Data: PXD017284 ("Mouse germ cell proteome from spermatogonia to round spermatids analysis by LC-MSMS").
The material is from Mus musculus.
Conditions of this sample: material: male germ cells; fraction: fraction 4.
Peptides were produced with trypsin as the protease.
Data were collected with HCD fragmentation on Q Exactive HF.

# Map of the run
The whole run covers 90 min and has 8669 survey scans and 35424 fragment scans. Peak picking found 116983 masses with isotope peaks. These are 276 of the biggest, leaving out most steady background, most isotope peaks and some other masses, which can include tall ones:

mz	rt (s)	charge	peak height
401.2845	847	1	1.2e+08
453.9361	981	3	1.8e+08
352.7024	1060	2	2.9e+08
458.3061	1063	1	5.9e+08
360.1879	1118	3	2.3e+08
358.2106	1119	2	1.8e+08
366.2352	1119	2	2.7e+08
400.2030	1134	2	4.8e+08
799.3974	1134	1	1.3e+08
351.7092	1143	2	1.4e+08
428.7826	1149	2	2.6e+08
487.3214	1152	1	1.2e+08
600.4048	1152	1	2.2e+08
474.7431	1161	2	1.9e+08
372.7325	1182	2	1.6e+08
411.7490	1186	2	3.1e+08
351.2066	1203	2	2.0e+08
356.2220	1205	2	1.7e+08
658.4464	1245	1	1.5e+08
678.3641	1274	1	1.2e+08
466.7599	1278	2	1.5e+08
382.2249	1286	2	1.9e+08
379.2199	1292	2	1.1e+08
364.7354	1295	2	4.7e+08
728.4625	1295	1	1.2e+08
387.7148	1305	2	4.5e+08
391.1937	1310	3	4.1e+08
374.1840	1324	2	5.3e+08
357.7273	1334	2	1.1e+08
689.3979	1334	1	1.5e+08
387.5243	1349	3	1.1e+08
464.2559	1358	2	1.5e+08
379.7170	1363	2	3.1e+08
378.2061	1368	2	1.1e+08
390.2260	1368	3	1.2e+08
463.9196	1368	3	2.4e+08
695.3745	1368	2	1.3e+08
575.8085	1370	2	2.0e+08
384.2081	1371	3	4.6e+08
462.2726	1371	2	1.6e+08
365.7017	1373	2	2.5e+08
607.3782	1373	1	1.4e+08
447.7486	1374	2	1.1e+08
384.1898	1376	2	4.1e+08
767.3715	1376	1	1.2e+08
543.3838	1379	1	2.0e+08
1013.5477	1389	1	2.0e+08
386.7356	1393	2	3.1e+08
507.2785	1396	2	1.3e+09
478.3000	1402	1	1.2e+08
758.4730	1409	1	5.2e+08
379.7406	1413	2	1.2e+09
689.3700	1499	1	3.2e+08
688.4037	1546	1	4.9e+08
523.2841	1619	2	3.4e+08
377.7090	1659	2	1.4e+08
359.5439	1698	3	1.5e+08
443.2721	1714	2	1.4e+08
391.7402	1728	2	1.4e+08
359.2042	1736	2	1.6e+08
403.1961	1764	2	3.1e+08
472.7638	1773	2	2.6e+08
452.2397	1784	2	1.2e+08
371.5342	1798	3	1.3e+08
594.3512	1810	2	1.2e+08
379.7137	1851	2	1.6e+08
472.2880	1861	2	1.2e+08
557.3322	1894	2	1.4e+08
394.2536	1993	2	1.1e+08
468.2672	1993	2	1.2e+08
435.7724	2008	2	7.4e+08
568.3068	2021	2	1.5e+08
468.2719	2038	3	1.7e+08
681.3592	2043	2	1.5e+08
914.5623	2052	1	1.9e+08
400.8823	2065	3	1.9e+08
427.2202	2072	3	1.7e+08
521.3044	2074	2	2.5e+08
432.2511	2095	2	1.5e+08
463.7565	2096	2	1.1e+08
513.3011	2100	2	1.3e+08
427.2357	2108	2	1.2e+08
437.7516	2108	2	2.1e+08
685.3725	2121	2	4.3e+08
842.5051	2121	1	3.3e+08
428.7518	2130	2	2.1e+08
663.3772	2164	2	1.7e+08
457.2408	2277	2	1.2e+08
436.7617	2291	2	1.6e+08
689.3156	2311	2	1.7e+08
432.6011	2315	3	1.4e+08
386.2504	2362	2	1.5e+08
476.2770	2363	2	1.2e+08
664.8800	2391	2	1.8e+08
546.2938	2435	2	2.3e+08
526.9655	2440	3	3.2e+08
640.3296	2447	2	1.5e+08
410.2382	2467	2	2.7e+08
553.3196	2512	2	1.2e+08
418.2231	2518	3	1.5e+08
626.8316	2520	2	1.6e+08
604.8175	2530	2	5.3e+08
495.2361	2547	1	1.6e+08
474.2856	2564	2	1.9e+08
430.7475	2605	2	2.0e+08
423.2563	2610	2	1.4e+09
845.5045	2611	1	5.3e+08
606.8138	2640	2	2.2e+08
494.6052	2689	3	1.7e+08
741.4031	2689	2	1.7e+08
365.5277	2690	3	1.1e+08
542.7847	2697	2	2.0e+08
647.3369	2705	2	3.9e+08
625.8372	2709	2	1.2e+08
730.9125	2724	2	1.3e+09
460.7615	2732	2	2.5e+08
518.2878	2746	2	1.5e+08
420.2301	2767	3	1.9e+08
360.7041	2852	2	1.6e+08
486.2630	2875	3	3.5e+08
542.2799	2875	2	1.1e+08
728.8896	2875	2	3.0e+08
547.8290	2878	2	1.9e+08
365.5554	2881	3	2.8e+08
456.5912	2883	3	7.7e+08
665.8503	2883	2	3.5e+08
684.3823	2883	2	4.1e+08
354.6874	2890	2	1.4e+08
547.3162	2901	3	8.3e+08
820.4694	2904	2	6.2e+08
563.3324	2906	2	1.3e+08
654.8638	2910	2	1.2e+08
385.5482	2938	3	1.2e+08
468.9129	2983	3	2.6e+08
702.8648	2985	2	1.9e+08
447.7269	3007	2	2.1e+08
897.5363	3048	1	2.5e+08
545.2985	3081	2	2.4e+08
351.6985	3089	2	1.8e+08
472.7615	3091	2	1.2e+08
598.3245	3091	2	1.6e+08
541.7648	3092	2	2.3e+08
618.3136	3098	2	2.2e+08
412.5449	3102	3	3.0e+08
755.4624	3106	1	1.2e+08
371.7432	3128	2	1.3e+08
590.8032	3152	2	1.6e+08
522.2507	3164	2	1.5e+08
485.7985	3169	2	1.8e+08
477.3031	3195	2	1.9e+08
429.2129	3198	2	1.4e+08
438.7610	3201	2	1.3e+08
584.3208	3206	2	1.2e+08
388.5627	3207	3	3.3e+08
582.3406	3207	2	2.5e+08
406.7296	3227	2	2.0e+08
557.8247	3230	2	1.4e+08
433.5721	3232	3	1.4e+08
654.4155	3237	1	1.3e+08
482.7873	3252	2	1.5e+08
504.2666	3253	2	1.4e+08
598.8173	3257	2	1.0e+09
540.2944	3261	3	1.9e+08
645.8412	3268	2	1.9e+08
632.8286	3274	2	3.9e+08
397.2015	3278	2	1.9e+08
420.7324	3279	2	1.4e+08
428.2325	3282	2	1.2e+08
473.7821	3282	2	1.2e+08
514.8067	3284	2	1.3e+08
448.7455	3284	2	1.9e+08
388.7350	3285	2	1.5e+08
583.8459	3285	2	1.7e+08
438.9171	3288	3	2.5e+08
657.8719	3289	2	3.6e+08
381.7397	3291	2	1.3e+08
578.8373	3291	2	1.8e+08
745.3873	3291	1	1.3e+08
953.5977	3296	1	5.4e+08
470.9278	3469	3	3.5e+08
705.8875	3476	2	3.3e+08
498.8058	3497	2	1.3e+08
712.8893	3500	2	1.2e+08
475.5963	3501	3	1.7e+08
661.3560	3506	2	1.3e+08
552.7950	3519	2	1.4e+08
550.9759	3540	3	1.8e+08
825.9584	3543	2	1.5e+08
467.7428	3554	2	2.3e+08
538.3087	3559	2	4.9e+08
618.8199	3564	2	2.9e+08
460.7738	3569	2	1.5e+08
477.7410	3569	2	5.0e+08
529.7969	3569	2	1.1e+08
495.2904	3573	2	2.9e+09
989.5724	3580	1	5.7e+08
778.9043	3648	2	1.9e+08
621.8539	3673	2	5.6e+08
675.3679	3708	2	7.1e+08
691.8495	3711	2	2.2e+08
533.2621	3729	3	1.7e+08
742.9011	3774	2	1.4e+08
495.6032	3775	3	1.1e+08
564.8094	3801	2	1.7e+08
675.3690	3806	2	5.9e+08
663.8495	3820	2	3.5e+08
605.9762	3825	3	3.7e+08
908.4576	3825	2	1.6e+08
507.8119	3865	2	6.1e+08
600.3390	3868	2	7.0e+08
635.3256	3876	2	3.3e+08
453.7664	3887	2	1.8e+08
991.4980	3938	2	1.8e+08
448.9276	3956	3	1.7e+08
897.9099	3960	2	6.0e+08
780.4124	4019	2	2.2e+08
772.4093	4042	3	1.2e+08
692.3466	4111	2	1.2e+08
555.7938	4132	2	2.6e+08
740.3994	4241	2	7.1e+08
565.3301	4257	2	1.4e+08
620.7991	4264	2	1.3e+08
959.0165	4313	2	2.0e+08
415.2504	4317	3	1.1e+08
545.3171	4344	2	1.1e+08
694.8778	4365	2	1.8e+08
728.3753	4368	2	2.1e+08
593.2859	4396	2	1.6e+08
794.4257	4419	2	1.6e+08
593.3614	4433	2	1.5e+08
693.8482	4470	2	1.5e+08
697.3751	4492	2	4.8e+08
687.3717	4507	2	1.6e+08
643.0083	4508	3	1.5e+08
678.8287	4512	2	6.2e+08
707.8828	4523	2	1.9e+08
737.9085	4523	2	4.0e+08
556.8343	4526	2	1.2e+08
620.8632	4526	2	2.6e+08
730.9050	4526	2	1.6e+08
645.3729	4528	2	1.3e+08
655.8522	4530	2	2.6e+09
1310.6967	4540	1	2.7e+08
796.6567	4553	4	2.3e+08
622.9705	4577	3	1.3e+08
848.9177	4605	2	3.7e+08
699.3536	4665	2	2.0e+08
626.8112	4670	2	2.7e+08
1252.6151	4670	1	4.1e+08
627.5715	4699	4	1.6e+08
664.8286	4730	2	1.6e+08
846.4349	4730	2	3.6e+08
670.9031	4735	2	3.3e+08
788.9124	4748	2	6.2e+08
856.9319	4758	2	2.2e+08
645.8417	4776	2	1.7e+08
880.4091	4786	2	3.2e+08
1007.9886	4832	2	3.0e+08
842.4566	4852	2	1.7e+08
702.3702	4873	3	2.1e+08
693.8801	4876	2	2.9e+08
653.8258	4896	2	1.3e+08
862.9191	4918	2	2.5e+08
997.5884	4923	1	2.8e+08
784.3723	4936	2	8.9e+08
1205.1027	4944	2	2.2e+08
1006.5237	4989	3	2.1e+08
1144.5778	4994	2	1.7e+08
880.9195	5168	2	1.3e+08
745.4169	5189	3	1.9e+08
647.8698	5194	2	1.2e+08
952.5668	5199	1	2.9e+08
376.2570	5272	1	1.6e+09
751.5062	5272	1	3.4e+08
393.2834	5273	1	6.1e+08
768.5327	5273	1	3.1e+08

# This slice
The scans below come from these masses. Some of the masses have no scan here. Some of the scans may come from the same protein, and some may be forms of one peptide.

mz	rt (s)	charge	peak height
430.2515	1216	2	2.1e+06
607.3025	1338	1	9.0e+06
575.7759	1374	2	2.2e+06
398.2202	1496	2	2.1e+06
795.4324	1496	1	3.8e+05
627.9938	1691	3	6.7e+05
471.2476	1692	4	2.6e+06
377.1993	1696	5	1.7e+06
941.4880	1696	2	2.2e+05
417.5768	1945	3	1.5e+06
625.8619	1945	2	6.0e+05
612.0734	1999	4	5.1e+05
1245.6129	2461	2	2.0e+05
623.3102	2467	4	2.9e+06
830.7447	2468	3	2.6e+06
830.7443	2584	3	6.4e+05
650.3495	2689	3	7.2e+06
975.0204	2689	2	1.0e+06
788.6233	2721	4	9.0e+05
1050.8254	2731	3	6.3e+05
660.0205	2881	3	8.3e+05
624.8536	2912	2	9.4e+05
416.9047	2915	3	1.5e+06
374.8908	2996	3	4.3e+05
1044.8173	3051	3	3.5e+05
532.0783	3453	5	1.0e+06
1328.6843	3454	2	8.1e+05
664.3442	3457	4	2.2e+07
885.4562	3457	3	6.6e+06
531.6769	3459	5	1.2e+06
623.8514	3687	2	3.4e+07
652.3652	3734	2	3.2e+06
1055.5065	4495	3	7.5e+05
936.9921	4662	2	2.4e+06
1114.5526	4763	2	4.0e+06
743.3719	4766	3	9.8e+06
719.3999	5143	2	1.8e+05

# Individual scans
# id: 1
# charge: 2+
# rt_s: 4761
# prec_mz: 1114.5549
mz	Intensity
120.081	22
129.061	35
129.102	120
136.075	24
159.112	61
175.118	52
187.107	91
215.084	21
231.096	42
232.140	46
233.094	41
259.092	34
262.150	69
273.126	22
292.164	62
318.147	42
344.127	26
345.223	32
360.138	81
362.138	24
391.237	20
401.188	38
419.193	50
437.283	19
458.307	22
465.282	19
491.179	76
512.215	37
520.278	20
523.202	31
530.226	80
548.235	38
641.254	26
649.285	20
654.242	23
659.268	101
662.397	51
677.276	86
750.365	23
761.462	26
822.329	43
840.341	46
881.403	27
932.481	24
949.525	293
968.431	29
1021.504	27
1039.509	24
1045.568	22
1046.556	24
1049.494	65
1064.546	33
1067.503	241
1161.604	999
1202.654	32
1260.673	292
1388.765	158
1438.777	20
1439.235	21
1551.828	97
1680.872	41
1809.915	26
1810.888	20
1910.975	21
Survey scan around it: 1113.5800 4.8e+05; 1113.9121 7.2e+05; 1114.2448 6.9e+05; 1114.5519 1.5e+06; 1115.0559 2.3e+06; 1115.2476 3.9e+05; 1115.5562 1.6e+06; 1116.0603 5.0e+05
Call: SVMTEEYKVPDGMVGFIIGR [confident]
Ions assigned:
* 175.118 = y1
* 232.140 = y2
* 345.223 = y3
* 458.307 = y4
* 662.397 = y6
* 761.462 = y7
* 949.525 = y9
* 1064.546 = y10
* 1161.604 = y11
* 1260.673 = y12
* 1388.765 = y13
* 1551.828 = y14
* 1680.872 = y15
* 1809.915 = y16
* 1910.975 = y17
* 1021.504 = y18^2
* 187.107 = b2
* 318.147 = b3
* 419.193 = b4
* 548.235 = b5
* 677.276 = b6
* 840.341 = b7
* 968.431 = b8
* 1067.503 = b9
* 401.188 = b4-H2O
* 530.226 = b5-H2O
* 659.268 = b6-H2O
* 822.329 = b7-H2O
* 1049.494 = b9-H2O
* 159.112 = a2
* 649.285 = a6
* 1039.509 = a9
* 215.084 = int(MT-H2O)
* 231.096 = int(TE)
* 233.094 = int(MT)
* 259.092 = int(EE)
* 292.164 = int(YK)
* 344.127 = int(MTE-H2O)
* 360.138 = int(TEE)
* 362.138 = int(MTE)
* 491.179 = int(MTEE)
* 520.278 = int(EYKV)
* 523.202 = int(TEEY)
* 120.081 = Imm-F
* 136.075 = Imm-Y

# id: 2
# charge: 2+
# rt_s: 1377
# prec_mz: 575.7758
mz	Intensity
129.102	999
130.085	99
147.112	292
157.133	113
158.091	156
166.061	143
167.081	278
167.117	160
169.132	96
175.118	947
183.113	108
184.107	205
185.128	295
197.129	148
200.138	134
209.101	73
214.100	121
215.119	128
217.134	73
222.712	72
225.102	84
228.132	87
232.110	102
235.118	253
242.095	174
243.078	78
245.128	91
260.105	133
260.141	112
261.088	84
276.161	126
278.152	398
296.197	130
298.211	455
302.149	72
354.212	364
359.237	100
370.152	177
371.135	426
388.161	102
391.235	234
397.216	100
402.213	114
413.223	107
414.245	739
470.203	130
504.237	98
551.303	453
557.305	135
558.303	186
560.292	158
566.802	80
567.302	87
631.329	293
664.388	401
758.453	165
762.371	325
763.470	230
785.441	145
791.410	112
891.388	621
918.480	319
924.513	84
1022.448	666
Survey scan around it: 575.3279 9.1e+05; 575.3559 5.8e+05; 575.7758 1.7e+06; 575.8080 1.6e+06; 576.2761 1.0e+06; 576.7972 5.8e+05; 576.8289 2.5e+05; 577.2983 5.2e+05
Call: KMEMAFHTR [confident]
Ions assigned:
* 175.118 = y1
* 413.223 = y3
* 560.292 = y4
* 631.329 = y5
* 762.371 = y6
* 1022.448 = y8
* 260.141 = b2
* 158.091 = y1-NH3
Probable second peptide in the scan: QMQVLHPAAR [z=2] - b2 260.105, b3 388.161, y4 414.245, y5 551.303, y6 664.388

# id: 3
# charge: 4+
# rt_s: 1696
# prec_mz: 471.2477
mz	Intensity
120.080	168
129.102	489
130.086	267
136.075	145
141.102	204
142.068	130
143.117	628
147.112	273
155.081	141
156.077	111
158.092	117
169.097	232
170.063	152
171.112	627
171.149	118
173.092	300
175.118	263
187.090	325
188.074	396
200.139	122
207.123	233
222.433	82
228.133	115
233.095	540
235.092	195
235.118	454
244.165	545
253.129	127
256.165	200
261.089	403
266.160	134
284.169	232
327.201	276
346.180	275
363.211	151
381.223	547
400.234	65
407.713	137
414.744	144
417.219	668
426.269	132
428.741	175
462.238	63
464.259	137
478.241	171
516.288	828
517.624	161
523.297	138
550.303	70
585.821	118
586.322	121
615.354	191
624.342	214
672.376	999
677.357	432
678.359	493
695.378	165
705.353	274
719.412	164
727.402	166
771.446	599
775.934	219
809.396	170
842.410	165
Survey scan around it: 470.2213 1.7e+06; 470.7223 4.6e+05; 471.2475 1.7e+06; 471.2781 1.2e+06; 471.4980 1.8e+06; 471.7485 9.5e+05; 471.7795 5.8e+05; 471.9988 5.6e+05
Call: MEAPAIRPPSHATAAPHK [confident]
Ions assigned:
* 147.112 = y1
* 284.169 = y2
* 381.223 = y3
* 523.297 = y5
* 624.342 = y6
* 695.378 = y7
* 727.402 = y14^2
* 775.934 = y15^2
* 517.624 = y15^3
* 261.089 = b2
* 129.102 = y1-H2O
* 130.086 = y1-NH3
* 266.160 = y2-H2O
* 363.211 = y3-H2O
* 678.359 = y7-NH3
* 407.713 = y8-H2O^2
* 233.095 = a2
Probable second peptide in the scan: AVVGVVAGGGR [z=2] - b2 171.112, y1 175.118, b4 327.201, y4 346.180, y5 417.219, b5 426.269, y6 516.288, y7 615.354, y8 672.376, y9 771.446

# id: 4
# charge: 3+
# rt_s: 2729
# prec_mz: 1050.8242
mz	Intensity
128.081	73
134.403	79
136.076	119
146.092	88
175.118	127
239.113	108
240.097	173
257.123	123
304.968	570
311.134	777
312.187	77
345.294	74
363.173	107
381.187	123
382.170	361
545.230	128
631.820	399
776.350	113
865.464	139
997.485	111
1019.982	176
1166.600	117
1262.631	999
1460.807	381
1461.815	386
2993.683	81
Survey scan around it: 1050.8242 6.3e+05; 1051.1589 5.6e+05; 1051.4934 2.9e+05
Call: QQAAYYAQTSPQGMPQ(deam)HPPAPQGFANHAR [unlikely]; QQAAYYAQTSPQGMPQHPPAPQGFANHAR via the M+1 peak [unlikely]; QQAAYYAQTSPQ(deam)GMPQHPPAPQGFANHAR [unlikely]
A deamidated peptide is hard to tell from a heavier isotope of the unmodified one.
Ions assigned (best match):
* 175.118 = y1
* 997.485 = y9
* 1262.631 = y12
* 631.820 = y12^2
* 1019.982 = y19^2
* 257.123 = b2
* 239.113 = b2-H2O
* 240.097 = b2-NH3
* 311.134 = b3-NH3
* 381.187 = b4-H2O
* 382.170 = b4-NH3
* 545.230 = b5-NH3
* 136.076 = Imm-Y

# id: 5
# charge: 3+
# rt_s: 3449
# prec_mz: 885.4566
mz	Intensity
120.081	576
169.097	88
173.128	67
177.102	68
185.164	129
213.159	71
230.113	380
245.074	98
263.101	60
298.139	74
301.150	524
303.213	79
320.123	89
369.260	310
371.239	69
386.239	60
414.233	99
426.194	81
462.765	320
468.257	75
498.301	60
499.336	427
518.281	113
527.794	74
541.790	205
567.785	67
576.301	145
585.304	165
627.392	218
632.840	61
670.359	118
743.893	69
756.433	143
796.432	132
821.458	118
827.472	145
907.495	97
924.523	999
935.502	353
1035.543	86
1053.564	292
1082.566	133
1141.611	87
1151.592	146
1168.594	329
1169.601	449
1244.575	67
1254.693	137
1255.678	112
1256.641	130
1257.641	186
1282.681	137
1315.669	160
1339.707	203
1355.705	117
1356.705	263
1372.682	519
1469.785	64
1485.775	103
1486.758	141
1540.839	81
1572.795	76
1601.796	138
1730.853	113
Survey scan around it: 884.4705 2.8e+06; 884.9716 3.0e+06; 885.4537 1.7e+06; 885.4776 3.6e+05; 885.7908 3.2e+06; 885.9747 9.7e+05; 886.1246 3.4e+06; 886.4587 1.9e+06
Call: VLRPPGGGSNFSLGFDEPAEQPVRK [confident]
Ions assigned:
* 303.213 = y2
* 499.336 = y4
* 627.392 = y5
* 756.433 = y6
* 827.472 = y7
* 414.233 = y7^2
* 924.523 = y8
* 462.765 = y8^2
* 1053.564 = y9
* 1168.594 = y10
* 1315.669 = y11
* 1372.682 = y12
* 1485.775 = y13
* 1572.795 = y14
* 213.159 = b2
* 369.260 = b3
* 821.458 = b9
* 935.502 = b10
* 468.257 = b10^2
* 1082.566 = b11
* 541.790 = b11^2
* 1169.601 = b12
* 585.304 = b12^2
* 1282.681 = b13
* 1339.707 = b14
* 670.359 = b14^2
* 1486.758 = b15
* 743.893 = b15^2
* 1601.796 = b16
* 1730.853 = b17
* 907.495 = y8-NH3
* 1035.543 = y9-H2O
* 518.281 = y9-H2O^2
* 1151.592 = b12-H2O
* 576.301 = b12-H2O^2
* 632.840 = b13-H2O^2
* 185.164 = a2
* 1141.611 = a12
* 1254.693 = a13
* 169.097 = int(PA)
* 245.074 = int(DE)
* 263.101 = int(FD)
* 298.139 = int(EPA)
* 320.123 = int(GFD)
* 426.194 = int(PAEQ)
* 120.081 = Imm-F

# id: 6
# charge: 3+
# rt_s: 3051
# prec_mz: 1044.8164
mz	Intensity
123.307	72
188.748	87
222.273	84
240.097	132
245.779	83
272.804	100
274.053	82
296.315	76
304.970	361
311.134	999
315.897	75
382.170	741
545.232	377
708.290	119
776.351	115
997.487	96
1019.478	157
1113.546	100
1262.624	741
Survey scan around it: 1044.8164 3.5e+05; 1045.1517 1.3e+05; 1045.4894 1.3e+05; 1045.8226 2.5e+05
Call: (pyro)-QQAAYYAQTSPQGMPQHPPAPQGFANHAR [probable]
Ions assigned:
* 997.487 = y9
* 1262.624 = y12
* 1019.478 = y19^2
* 1113.546 = y21^2
* 240.097 = b2
* 311.134 = b3
* 382.170 = b4
* 545.232 = b5
* 708.290 = b6

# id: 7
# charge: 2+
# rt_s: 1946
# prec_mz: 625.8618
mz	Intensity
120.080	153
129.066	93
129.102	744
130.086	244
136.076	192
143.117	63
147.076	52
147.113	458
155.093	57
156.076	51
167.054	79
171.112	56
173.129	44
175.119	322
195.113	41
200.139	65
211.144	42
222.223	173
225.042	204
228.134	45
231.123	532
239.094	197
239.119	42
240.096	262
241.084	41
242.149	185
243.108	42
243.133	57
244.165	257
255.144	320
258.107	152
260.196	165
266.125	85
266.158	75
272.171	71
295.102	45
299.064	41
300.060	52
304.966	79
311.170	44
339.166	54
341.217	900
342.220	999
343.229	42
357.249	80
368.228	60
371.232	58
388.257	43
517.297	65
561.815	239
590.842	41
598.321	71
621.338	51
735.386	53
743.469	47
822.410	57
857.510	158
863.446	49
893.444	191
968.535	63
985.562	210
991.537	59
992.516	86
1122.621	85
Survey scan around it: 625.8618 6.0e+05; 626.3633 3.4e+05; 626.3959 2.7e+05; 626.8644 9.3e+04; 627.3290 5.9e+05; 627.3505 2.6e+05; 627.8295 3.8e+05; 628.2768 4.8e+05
Call: KHQNILEQLK [confident]
Ions assigned:
* 147.113 = y1
* 260.196 = y2
* 388.257 = y3
* 517.297 = y4
* 743.469 = y6
* 857.510 = y7
* 985.562 = y8
* 1122.621 = y9
* 561.815 = y9^2
* 266.158 = b2
* 621.338 = b5
* 991.537 = b8
* 129.102 = y1-H2O
* 130.086 = y1-NH3
* 371.232 = y3-NH3
* 968.535 = y8-NH3
* 341.217 = int(NIL)

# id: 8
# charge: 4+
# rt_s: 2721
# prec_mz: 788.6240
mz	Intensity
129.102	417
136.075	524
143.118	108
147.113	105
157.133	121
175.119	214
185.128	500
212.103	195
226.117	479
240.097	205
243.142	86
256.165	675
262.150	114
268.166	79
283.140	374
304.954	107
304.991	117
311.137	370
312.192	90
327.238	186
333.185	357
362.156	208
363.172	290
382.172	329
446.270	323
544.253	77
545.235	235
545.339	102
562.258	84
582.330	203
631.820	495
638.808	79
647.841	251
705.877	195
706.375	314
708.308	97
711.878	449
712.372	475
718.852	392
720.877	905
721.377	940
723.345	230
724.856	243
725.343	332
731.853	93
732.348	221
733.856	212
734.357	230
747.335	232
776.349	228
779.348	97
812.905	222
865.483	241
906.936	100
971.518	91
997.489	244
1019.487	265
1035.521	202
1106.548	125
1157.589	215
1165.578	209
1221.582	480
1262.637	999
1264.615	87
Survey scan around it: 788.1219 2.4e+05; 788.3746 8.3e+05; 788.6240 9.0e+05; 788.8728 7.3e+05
Call: QQAAYYAQTSPQGMPQHPPAPQGFANHAR via the M+2 peak [probable]
Ions assigned:
* 175.119 = y1
* 997.489 = y9
* 1165.578 = y11
* 1262.637 = y12
* 631.820 = y12^2
* 812.905 = y15^2
* 906.936 = y17^2
* 1019.487 = y19^2
* 562.258 = b5
* 240.097 = b2-NH3
* 311.137 = b3-NH3
* 382.172 = b4-NH3
* 544.253 = b5-H2O
* 545.235 = b5-NH3
* 283.140 = int(PQG)
* 136.075 = Imm-Y

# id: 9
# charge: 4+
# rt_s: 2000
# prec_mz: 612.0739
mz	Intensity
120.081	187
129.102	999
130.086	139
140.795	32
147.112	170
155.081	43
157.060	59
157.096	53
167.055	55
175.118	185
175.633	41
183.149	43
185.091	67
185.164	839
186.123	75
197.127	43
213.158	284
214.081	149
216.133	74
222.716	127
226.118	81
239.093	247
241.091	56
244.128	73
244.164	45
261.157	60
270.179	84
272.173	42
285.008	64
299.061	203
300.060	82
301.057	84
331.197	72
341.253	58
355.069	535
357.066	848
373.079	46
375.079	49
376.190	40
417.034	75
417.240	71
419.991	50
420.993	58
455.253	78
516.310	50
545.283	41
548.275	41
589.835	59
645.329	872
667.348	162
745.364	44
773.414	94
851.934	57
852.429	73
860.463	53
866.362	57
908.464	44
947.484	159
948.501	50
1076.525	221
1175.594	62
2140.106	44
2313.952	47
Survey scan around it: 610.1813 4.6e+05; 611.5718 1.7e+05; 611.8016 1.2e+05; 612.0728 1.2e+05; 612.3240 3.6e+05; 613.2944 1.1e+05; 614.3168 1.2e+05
Call: LVGSSPSLGKENVVESSKPTAGGSR via the M+2 peak [confident]
Ions assigned:
* 175.118 = y1
* 376.190 = y4
* 548.275 = y6
* 645.329 = y7
* 947.484 = y10
* 1076.525 = y11
* 1175.594 = y12
* 851.934 = y17^2
* 667.348 = y20^3
* 213.158 = b2
* 270.179 = b3
* 948.501 = b19^2
* 455.253 = b10-NH3^2
* 185.164 = a2
* 226.118 = int(VGS-H2O)
* 244.128 = int(VGS)
* 852.429 = y17^2+i

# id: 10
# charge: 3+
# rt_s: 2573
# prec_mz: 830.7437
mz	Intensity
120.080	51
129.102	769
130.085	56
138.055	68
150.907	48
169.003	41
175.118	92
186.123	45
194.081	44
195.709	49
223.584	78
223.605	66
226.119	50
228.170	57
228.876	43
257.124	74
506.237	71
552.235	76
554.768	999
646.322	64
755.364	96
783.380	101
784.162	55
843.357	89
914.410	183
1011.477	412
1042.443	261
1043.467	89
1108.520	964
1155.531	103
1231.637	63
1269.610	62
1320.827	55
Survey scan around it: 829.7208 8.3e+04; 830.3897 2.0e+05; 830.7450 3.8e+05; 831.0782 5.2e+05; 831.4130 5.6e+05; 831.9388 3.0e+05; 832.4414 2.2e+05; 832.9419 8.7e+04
Call: KVPPQNDSFGAQLPPMHQQQSR [probable]
Ions assigned:
* 175.118 = y1
* 646.322 = y5
* 783.380 = y6
* 914.410 = y7
* 1011.477 = y8
* 506.237 = y8^2
* 1108.520 = y9
* 554.768 = y9^2
* 228.170 = b2
* 1269.610 = b12
* 226.119 = int(PQ)
* 257.124 = int(QQ)
* 552.235 = int(PPQND)
* 120.080 = Imm-F

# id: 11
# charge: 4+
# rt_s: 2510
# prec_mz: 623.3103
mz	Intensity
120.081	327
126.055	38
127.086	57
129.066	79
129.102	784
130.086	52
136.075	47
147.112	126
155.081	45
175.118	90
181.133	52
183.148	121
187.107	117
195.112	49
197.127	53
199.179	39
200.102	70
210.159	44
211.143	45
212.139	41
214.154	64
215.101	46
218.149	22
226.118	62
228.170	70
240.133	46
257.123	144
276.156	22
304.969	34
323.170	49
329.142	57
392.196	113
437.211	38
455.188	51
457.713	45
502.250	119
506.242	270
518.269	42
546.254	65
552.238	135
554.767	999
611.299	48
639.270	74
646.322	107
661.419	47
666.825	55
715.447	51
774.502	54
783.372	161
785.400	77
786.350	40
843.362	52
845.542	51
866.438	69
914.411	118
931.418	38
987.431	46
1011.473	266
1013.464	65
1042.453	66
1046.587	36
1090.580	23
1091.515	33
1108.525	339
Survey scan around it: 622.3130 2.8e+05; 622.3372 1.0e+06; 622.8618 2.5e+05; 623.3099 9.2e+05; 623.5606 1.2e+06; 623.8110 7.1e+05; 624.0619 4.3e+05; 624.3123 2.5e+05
Same neutral mass as scan 10, in a different charge state. Recurring here: that scan's y1, y5, y6, y7, y8, y8^2, y9 and y9^2.
Call: KVPPQNDSFGAQLPPMHQQQSR [probable]
Ions assigned:
* 175.118 = y1
* 518.269 = y4
* 646.322 = y5
* 783.372 = y6
* 392.196 = y6^2
* 914.411 = y7
* 457.713 = y7^2
* 1011.473 = y8
* 506.242 = y8^2
* 1108.525 = y9
* 554.767 = y9^2
* 228.170 = b2
* 866.438 = b8
* 1091.515 = y9-NH3
* 546.254 = y9-NH3^2
* 666.825 = y11-NH3^2
* 210.159 = b2-H2O
* 211.143 = b2-NH3
* 129.066 = int(GA)
* 195.112 = int(PP)
* 197.127 = int(VP)
* 200.102 = int(AQ)
* 226.118 = int(PQ)
* 257.123 = int(QQ)
* 323.170 = int(PPQ)
* 437.211 = int(PPQN)
* 455.188 = int(PQND)
* 552.238 = int(PPQND)
* 639.270 = int(PPQNDS)
* 120.081 = Imm-F

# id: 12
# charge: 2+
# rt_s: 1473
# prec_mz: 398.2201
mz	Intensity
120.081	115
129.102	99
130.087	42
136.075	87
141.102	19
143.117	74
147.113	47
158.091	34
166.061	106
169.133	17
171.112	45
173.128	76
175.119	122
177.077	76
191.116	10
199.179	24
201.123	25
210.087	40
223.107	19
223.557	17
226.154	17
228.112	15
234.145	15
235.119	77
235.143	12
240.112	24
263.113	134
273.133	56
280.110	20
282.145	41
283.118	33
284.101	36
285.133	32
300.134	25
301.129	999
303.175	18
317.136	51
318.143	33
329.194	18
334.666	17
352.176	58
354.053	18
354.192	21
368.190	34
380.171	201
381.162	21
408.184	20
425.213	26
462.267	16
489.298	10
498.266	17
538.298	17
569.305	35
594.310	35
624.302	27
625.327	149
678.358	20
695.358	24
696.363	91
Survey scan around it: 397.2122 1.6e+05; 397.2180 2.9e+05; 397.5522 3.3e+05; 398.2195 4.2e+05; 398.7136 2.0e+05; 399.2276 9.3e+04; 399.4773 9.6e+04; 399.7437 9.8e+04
Call: VASLSYR [confident]
Ions assigned:
* 175.119 = y1
* 425.213 = y3
* 538.298 = y4
* 625.327 = y5
* 696.363 = y6
* 171.112 = b2
* 158.091 = y1-NH3
* 408.184 = y3-NH3
* 678.358 = y6-H2O
* 143.117 = a2
* 136.075 = Imm-Y

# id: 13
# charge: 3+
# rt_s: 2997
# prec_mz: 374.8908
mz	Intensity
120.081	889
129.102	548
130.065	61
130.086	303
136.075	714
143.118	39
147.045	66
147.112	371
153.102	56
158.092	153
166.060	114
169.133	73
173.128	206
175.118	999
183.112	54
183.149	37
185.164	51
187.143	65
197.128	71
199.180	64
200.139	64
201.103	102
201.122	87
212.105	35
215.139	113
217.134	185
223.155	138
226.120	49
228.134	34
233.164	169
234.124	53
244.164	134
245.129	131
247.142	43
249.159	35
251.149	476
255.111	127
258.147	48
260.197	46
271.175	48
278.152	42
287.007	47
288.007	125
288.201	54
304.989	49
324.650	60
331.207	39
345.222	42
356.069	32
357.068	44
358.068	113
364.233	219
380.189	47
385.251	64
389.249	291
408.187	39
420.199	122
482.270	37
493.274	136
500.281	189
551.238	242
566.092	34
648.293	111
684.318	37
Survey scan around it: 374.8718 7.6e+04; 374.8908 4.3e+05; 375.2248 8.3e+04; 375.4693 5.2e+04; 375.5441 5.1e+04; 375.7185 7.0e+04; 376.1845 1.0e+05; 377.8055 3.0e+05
Call: LHLELQTIR [confident]
Ions assigned:
* 175.118 = y1
* 288.201 = y2
* 389.249 = y3
* 251.149 = b2
* 364.233 = b3
* 493.274 = b4
* 247.142 = b4^2
* 158.092 = y1-NH3
* 271.175 = y2-NH3
* 500.281 = y4-NH3
* 223.155 = a2
* 380.189 = int(HLE)

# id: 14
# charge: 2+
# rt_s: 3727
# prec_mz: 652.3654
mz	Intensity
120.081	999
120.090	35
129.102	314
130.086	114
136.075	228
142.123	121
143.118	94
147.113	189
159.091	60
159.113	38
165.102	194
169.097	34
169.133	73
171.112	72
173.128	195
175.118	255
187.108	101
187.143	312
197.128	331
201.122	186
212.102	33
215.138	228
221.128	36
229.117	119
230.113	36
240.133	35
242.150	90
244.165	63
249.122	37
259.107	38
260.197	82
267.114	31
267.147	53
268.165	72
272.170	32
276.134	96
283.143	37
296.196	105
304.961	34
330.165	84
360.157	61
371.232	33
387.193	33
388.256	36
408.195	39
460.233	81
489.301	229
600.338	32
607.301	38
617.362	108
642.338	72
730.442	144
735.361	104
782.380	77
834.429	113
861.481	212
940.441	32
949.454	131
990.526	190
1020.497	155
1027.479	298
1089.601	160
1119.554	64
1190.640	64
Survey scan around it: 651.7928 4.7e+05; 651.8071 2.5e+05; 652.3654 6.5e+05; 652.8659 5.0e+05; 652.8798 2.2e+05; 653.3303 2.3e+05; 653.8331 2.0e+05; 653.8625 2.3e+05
Call: ITVEMLQTQLK [confident]
Ions assigned:
* 147.113 = y1
* 260.197 = y2
* 388.256 = y3
* 489.301 = y4
* 617.362 = y5
* 730.442 = y6
* 861.481 = y7
* 990.526 = y8
* 1089.601 = y9
* 1190.640 = y10
* 215.138 = b2
* 129.102 = y1-H2O
* 130.086 = y1-NH3
* 371.232 = y3-NH3
* 600.338 = y5-NH3
* 197.128 = b2-H2O
* 296.196 = b3-H2O
* 187.143 = a2
* 330.165 = int(TVE)
* 360.157 = int(VEM)

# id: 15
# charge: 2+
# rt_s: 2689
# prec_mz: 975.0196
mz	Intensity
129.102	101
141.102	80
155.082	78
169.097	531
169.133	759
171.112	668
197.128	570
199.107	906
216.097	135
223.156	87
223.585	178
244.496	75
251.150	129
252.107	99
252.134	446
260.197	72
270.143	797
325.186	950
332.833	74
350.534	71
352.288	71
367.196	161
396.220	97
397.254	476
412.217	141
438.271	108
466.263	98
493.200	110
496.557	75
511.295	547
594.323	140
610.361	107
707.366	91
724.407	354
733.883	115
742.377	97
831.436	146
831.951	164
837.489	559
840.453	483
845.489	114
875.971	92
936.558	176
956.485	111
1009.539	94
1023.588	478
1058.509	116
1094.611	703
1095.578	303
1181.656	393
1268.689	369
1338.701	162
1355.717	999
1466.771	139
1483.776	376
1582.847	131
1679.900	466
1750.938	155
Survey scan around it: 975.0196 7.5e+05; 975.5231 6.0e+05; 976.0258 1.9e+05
Call: TPAPVQSSSASVLNVNHIK [confident]
Ions assigned:
* 260.197 = y2
* 397.254 = y3
* 511.295 = y4
* 610.361 = y5
* 724.407 = y6
* 837.489 = y7
* 936.558 = y8
* 1023.588 = y9
* 1181.656 = y11
* 1268.689 = y12
* 1355.717 = y13
* 1483.776 = y14
* 1582.847 = y15
* 1679.900 = y16
* 840.453 = y16^2
* 1750.938 = y17
* 875.971 = y17^2
* 199.107 = b2
* 270.143 = b3
* 367.196 = b4
* 466.263 = b5
* 594.323 = b6
* 129.102 = y1-H2O
* 1338.701 = y13-NH3
* 733.883 = y14-NH3^2
* 252.134 = b3-H2O
* 171.112 = a2
* 438.271 = a5
* 141.102 = int(PA-CO)
* 169.097 = int(PA)
* 169.133 = int(PV-CO)
* 197.128 = int(PV)
* 216.097 = int(QS)
* 223.156 = int(HI-CO)
* 251.150 = int(HI)
* 252.107 = int(NH)
* 325.186 = int(PVQ)
* 396.220 = int(APVQ)
* 412.217 = int(PVQS)

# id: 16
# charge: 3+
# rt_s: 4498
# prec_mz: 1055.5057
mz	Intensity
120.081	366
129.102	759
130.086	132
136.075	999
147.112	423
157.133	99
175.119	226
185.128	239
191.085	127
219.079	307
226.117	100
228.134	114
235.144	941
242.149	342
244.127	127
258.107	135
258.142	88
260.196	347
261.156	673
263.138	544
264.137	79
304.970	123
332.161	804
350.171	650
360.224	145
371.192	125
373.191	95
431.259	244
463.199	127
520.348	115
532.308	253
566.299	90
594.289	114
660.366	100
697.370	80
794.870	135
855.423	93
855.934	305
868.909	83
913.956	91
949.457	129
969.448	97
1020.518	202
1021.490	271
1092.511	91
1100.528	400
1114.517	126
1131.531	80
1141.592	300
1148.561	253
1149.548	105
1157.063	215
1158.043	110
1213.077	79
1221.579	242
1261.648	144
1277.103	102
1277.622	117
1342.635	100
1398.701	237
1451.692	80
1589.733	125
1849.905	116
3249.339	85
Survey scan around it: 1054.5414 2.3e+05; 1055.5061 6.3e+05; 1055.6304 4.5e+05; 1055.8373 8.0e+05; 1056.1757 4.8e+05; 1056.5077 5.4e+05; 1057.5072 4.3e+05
Call: YVSMLQELSASQNENAHLQC(cam)SLQTAVNK via the M+1 peak [confident]
Ions assigned:
* 147.112 = y1
* 261.156 = y2
* 360.224 = y3
* 431.259 = y4
* 532.308 = y5
* 660.366 = y6
* 1020.518 = y9
* 1148.561 = y10
* 1261.648 = y11
* 1398.701 = y12
* 913.956 = y16^2
* 1021.490 = y18^2
* 1100.528 = y20^2
* 1157.063 = y21^2
* 1221.579 = y22^2
* 263.138 = b2
* 350.171 = b3
* 594.289 = b5
* 1451.692 = b13
* 129.102 = y1-H2O
* 130.086 = y1-NH3
* 244.127 = y2-NH3
* 258.142 = y5-NH3^2
* 1131.531 = y10-NH3
* 969.448 = y17-NH3^2
* 1213.077 = y22-NH3^2
* 1277.103 = y23-NH3^2
* 332.161 = b3-H2O
* 463.199 = b4-H2O
* 235.144 = a2
* 566.299 = a5
* 191.085 = int(SM-CO)
* 219.079 = int(SM)
* 242.149 = int(LQ)
* 258.107 = int(QE)
* 371.192 = int(LQE)
* 373.191 = int(MLQ)
* 136.075 = Imm-Y

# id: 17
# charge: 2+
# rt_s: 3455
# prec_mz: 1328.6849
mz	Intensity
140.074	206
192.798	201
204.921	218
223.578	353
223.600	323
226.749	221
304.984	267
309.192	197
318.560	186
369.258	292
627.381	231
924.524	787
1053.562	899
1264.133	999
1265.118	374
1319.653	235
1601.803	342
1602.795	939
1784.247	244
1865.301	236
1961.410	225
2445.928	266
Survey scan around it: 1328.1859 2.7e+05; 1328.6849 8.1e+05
Call: VLRPPGGGSNFSLGFDEPAEQPVRK via the M+2 peak [possible]
Ions assigned:
* 627.381 = y5
* 924.524 = y8
* 1053.562 = y9
* 369.258 = b3
* 1601.803 = b16
* 1602.795 = b16+i

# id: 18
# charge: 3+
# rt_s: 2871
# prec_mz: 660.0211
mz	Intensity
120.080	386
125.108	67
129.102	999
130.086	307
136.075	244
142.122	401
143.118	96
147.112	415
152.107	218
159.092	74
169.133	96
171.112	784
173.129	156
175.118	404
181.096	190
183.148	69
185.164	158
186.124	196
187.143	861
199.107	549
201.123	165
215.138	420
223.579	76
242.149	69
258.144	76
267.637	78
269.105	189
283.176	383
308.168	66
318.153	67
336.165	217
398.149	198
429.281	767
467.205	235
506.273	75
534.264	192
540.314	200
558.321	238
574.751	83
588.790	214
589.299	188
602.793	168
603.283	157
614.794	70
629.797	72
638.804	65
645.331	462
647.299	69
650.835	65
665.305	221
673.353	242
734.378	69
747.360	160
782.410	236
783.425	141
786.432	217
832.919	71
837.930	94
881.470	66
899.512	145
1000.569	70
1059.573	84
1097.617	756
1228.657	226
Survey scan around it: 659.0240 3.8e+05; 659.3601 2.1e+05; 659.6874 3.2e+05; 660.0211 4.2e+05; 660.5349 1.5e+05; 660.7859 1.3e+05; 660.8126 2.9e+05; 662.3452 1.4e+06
Call: LTPTPTHMPTILDEPGKK via the M+2 peak [confident]
Ions assigned:
* 147.112 = y1
* 429.281 = y4
* 558.321 = y5
* 673.353 = y6
* 786.432 = y7
* 899.512 = y8
* 1000.569 = y9
* 1097.617 = y10
* 1228.657 = y11
* 782.410 = y14^2
* 881.470 = y16^2
* 215.138 = b2
* 129.102 = y1-H2O
* 130.086 = y1-NH3
* 540.314 = y5-H2O
* 187.143 = a2
* 283.176 = int(PGK)
* 318.153 = int(PTH-H2O)
* 336.165 = int(PTH)
* 467.205 = int(PTHM)
* 534.264 = int(PTPTH)
* 665.305 = int(PTPTHM)

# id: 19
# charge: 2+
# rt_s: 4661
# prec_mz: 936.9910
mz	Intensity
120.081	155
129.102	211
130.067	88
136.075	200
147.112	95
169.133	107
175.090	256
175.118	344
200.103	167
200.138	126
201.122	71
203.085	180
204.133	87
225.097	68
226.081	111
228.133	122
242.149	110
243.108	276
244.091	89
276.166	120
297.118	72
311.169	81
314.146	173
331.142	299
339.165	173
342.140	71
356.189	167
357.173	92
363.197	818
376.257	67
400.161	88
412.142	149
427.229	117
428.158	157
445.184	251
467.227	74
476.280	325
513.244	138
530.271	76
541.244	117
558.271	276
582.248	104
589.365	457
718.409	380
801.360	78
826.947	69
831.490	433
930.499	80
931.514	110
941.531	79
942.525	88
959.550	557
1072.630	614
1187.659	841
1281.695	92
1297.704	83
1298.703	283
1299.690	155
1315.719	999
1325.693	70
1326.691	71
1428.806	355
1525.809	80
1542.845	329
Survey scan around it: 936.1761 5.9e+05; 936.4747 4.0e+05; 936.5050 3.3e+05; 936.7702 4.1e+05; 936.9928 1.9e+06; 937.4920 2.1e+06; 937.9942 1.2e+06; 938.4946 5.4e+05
Call: MAQNLQDLQLELISTR [confident]
Ions assigned:
* 175.118 = y1
* 276.166 = y2
* 363.197 = y3
* 476.280 = y4
* 589.365 = y5
* 718.409 = y6
* 831.490 = y7
* 959.550 = y8
* 1072.630 = y9
* 1187.659 = y10
* 1315.719 = y11
* 1428.806 = y12
* 1542.845 = y13
* 203.085 = b2
* 331.142 = b3
* 445.184 = b4
* 558.271 = b5
* 801.360 = b7
* 941.531 = y8-H2O
* 942.525 = y8-NH3
* 1297.704 = y11-H2O
* 1298.703 = y11-NH3
* 1525.809 = y13-NH3
* 826.947 = y14-H2O^2
* 428.158 = b4-NH3
* 541.244 = b5-NH3
* 175.090 = a2
* 530.271 = a5
* 200.103 = int(AQ)
* 200.138 = int(NL-CO)
* 201.122 = int(IS)
* 228.133 = int(NL)
* 242.149 = int(LQ)
* 243.108 = int(QN)
* 244.091 = int(QD)
* 314.146 = int(AQN)
* 356.189 = int(QNL)
* 357.173 = int(LQD)
* 427.229 = int(AQNL)

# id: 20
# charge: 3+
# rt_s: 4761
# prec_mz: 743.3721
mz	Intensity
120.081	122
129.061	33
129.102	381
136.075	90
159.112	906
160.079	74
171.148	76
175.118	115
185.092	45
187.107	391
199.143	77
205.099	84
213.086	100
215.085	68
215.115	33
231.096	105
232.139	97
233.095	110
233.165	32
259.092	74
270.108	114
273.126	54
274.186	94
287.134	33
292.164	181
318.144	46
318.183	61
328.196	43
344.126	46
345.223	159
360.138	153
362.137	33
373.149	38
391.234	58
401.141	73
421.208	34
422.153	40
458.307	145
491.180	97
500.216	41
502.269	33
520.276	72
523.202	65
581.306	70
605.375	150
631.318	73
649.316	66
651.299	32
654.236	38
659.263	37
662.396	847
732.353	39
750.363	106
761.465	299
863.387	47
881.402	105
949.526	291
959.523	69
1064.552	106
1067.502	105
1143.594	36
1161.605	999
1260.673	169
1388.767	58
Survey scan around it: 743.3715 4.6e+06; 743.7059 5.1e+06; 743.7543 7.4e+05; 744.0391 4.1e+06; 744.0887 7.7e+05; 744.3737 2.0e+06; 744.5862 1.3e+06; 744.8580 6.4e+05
Same neutral mass as scan 1, at another charge and at about the same time. Recurring here: scan 1's y4, y6, y7, y9, y10, y11, y12 and y13.
Call: SVMTEEYKVPDGMVGFIIGR [confident]
Ions assigned:
* 175.118 = y1
* 232.139 = y2
* 345.223 = y3
* 458.307 = y4
* 605.375 = y5
* 662.396 = y6
* 761.465 = y7
* 949.526 = y9
* 1064.552 = y10
* 1161.605 = y11
* 581.306 = y11^2
* 1260.673 = y12
* 1388.767 = y13
* 187.107 = b2
* 318.144 = b3
* 1067.502 = b9
* 215.115 = y2-NH3
* 328.196 = y3-NH3
* 1143.594 = y11-H2O
* 659.263 = b6-H2O
* 159.112 = a2
* 185.092 = int(PD-CO)
* 205.099 = int(MT-CO)
* 213.086 = int(PD)
* 215.085 = int(MT-H2O)
* 231.096 = int(TE)
* 233.095 = int(MT)
* 259.092 = int(EE)
* 270.108 = int(PDG)
* 292.164 = int(YK)
* 344.126 = int(MTE-H2O)
* 360.138 = int(TEE)
* 362.137 = int(MTE)
* 391.234 = int(YKV)
* 421.208 = int(EYK)
* 422.153 = int(EEY)
* 491.180 = int(MTEE)
* 500.216 = int(PDGMV)
* 520.276 = int(EYKV)
* 523.202 = int(TEEY)
* 120.081 = Imm-F
* 136.075 = Imm-Y

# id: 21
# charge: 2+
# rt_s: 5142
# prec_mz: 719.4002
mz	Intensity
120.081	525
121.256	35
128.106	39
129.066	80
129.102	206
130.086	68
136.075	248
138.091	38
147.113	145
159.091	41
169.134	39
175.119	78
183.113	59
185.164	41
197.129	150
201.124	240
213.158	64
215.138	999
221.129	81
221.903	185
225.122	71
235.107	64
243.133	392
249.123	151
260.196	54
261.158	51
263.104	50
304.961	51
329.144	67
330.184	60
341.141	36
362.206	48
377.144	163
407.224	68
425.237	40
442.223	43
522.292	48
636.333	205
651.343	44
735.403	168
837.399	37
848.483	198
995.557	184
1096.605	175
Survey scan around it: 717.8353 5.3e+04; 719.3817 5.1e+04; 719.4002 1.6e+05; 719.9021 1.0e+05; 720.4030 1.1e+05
Call: EIVTFLVNDFLK [confident]
Ions assigned:
* 147.113 = y1
* 260.196 = y2
* 522.292 = y4
* 636.333 = y5
* 735.403 = y6
* 848.483 = y7
* 995.557 = y8
* 1096.605 = y9
* 243.133 = b2
* 129.102 = y1-H2O
* 130.086 = y1-NH3
* 225.122 = b2-H2O
* 425.237 = b4-H2O
* 215.138 = a2
* 183.113 = int(VT-H2O)
* 185.164 = int(IV-CO)
* 201.124 = int(VT)
* 213.158 = int(IV)
* 221.129 = int(TF-CO)
* 235.107 = int(DF-CO)
* 249.123 = int(TF)
* 261.158 = int(FL)
* 263.104 = int(DF)
* 329.144 = int(VND)
* 362.206 = int(TFL)
* 377.144 = int(NDF)
* 120.081 = Imm-F

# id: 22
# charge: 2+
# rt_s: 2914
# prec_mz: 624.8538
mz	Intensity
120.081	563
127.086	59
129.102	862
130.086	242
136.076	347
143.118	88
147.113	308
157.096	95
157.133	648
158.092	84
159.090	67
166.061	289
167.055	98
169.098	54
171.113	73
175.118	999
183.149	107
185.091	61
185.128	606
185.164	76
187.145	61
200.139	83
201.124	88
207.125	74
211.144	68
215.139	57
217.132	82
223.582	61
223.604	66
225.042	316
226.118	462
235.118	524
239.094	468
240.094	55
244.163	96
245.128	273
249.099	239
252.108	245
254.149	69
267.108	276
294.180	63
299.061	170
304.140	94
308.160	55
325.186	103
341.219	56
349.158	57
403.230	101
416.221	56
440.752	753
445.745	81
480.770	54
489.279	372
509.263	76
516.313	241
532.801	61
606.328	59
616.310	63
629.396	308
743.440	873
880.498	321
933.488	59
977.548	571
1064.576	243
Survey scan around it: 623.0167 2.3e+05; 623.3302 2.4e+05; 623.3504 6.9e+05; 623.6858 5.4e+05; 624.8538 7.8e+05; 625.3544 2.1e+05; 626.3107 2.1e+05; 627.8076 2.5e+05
Call: ALSPHNILLDR [confident]
Ions assigned:
* 175.118 = y1
* 403.230 = y3
* 516.313 = y4
* 629.396 = y5
* 743.440 = y6
* 880.498 = y7
* 440.752 = y7^2
* 977.548 = y8
* 489.279 = y8^2
* 1064.576 = y9
* 185.128 = b2
* 158.092 = y1-NH3
* 480.770 = y8-NH3^2
* 254.149 = b3-H2O
* 157.133 = a2
* 244.163 = a3
* 157.096 = int(SP-CO)
* 185.091 = int(SP)
* 201.124 = int(LS)
* 207.125 = int(PH-CO)
* 235.118 = int(PH)
* 252.108 = int(HN)
* 341.219 = int(NIL)
* 349.158 = int(PHN)

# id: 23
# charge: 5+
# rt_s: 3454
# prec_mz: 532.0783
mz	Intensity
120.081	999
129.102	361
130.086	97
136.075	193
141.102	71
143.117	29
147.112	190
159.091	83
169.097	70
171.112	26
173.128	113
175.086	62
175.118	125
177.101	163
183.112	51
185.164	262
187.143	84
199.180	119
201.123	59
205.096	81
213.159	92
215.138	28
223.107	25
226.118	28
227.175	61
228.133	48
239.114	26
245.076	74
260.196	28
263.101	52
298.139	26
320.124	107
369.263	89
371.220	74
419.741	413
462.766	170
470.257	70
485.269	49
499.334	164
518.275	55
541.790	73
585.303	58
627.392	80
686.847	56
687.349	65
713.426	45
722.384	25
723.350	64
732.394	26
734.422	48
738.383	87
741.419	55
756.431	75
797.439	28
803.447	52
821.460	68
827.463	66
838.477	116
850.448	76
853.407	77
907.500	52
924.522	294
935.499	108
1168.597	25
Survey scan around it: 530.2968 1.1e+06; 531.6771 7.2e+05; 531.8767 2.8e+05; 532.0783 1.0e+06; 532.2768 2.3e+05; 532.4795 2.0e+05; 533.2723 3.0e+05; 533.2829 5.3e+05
Call: VLRPPGGGSNFSLGFDEPAEQPVRK via the M+2 peak [confident]
Ions assigned:
* 147.112 = y1
* 499.334 = y4
* 627.392 = y5
* 756.431 = y6
* 827.463 = y7
* 924.522 = y8
* 462.766 = y8^2
* 1168.597 = y10
* 686.847 = y12^2
* 213.159 = b2
* 369.263 = b3
* 734.422 = b8
* 821.460 = b9
* 935.499 = b10
* 541.790 = b11^2
* 585.303 = b12^2
* 129.102 = y1-H2O
* 130.086 = y1-NH3
* 907.500 = y8-NH3
* 518.275 = y9-H2O^2
* 803.447 = b9-H2O
* 185.164 = a2
* 141.102 = int(PA-CO)
* 143.117 = int(LG-CO)
* 169.097 = int(PA)
* 171.112 = int(LG)
* 173.128 = int(SL-CO)
* 177.101 = int(GF-CO)
* 183.112 = int(SL-H2O)
* 201.123 = int(SL)
* 205.096 = int(GF)
* 226.118 = int(QP)
* 245.076 = int(DE)
* 263.101 = int(FD)
* 298.139 = int(EPA)
* 320.124 = int(GFD)
* 120.081 = Imm-F
* 687.349 = y12^2+i

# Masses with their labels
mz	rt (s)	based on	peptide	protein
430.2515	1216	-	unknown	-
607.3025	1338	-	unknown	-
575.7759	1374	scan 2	KMEMAFHTR	Nln
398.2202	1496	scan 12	VASLSYR	Usp36
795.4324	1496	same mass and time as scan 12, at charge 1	VASLSYR	Usp36
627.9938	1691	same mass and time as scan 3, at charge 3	MEAPAIRPPSHATAAPHK	Ankrd17
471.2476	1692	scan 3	MEAPAIRPPSHATAAPHK	Ankrd17
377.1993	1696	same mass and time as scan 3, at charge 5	MEAPAIRPPSHATAAPHK	Ankrd17
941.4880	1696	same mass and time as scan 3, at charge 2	MEAPAIRPPSHATAAPHK	Ankrd17
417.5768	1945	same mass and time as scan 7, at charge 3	KHQNILEQLK	Cenpf
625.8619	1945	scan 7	KHQNILEQLK	Cenpf
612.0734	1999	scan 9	LVGSSPSLGKENVVESSKPTAGGSR via the M+2 peak	Cenpf
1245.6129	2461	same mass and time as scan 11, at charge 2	KVPPQNDSFGAQLPPMHQQQSR	Fubp1
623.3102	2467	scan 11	KVPPQNDSFGAQLPPMHQQQSR	Fubp1
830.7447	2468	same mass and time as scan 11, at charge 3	KVPPQNDSFGAQLPPMHQQQSR	Fubp1
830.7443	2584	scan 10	KVPPQNDSFGAQLPPMHQQQSR	Fubp1
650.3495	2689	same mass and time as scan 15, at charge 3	TPAPVQSSSASVLNVNHIK	Ankrd17
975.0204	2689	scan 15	TPAPVQSSSASVLNVNHIK	Ankrd17
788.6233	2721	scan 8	QQAAYYAQTSPQGMPQHPPAPQGFANHAR via the M+2 peak	Fubp1
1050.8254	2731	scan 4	QQAAYYAQTSPQGMPQ(deam)HPPAPQGFANHAR (only a guess)	Fubp1, if the peptide is right
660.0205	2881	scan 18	LTPTPTHMPTILDEPGKK via the M+2 peak	Usp36
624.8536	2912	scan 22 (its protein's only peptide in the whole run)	ALSPHNILLDR	Tbck (rests on one peptide)
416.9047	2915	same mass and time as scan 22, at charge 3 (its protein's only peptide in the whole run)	ALSPHNILLDR	Tbck (rests on one peptide)
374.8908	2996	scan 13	LHLELQTIR	Cenpf
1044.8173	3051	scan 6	(pyro)-QQAAYYAQTSPQGMPQHPPAPQGFANHAR	Fubp1
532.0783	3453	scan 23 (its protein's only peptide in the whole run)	VLRPPGGGSNFSLGFDEPAEQPVRK via the M+2 peak	Jpt1 (rests on one peptide)
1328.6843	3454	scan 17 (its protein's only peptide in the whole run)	VLRPPGGGSNFSLGFDEPAEQPVRK via the M+2 peak (uncertain)	Jpt1, if the peptide is right (rests on one peptide)
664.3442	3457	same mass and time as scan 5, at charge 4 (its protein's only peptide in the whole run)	VLRPPGGGSNFSLGFDEPAEQPVRK	Jpt1 (rests on one peptide)
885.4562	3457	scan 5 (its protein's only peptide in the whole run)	VLRPPGGGSNFSLGFDEPAEQPVRK	Jpt1 (rests on one peptide)
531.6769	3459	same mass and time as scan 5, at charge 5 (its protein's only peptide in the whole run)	VLRPPGGGSNFSLGFDEPAEQPVRK	Jpt1 (rests on one peptide)
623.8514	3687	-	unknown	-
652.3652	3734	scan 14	ITVEMLQTQLK	Cenpf
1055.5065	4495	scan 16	YVSMLQELSASQNENAHLQC(cam)SLQTAVNK via the M+1 peak	Cenpf
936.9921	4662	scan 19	MAQNLQDLQLELISTR	Cenpf
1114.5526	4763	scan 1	SVMTEEYKVPDGMVGFIIGR	Fubp1
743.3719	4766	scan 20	SVMTEEYKVPDGMVGFIIGR	Fubp1
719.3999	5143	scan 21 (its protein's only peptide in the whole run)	EIVTFLVNDFLK	Aspm (rests on one peptide)

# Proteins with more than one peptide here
- Scans 1, 6, 8, 10, 11 and 20: 3 peptides of Far upstream element-binding protein 1 (Fubp1, Q91WJ8). These scans cover residues 73-114 and 617-645 of its 651 residues. Scan 4 may belong here too.
- Scans 3 and 15: 2 peptides of Ankyrin repeat domain-containing protein 17 (Ankrd17, Q99NH0). These scans cover residues 2168-2204 of its 2603 residues.
- Scans 7, 9, 13, 14, 16 and 19: 6 peptides of LEK1 (Cenpf, Q155P7). These scans cover residues 1239-1247, 1276-1303, 2316-2325, 2373-2388, 2435-2445 and 2903-2927 of its 2997 residues.
- Scans 12 and 18: 2 peptides of Ubiquitin carboxyl-terminal hydrolase 36 (Usp36, B1AQJ2). These scans cover residues 517-534 and 1091-1097 of its 1098 residues.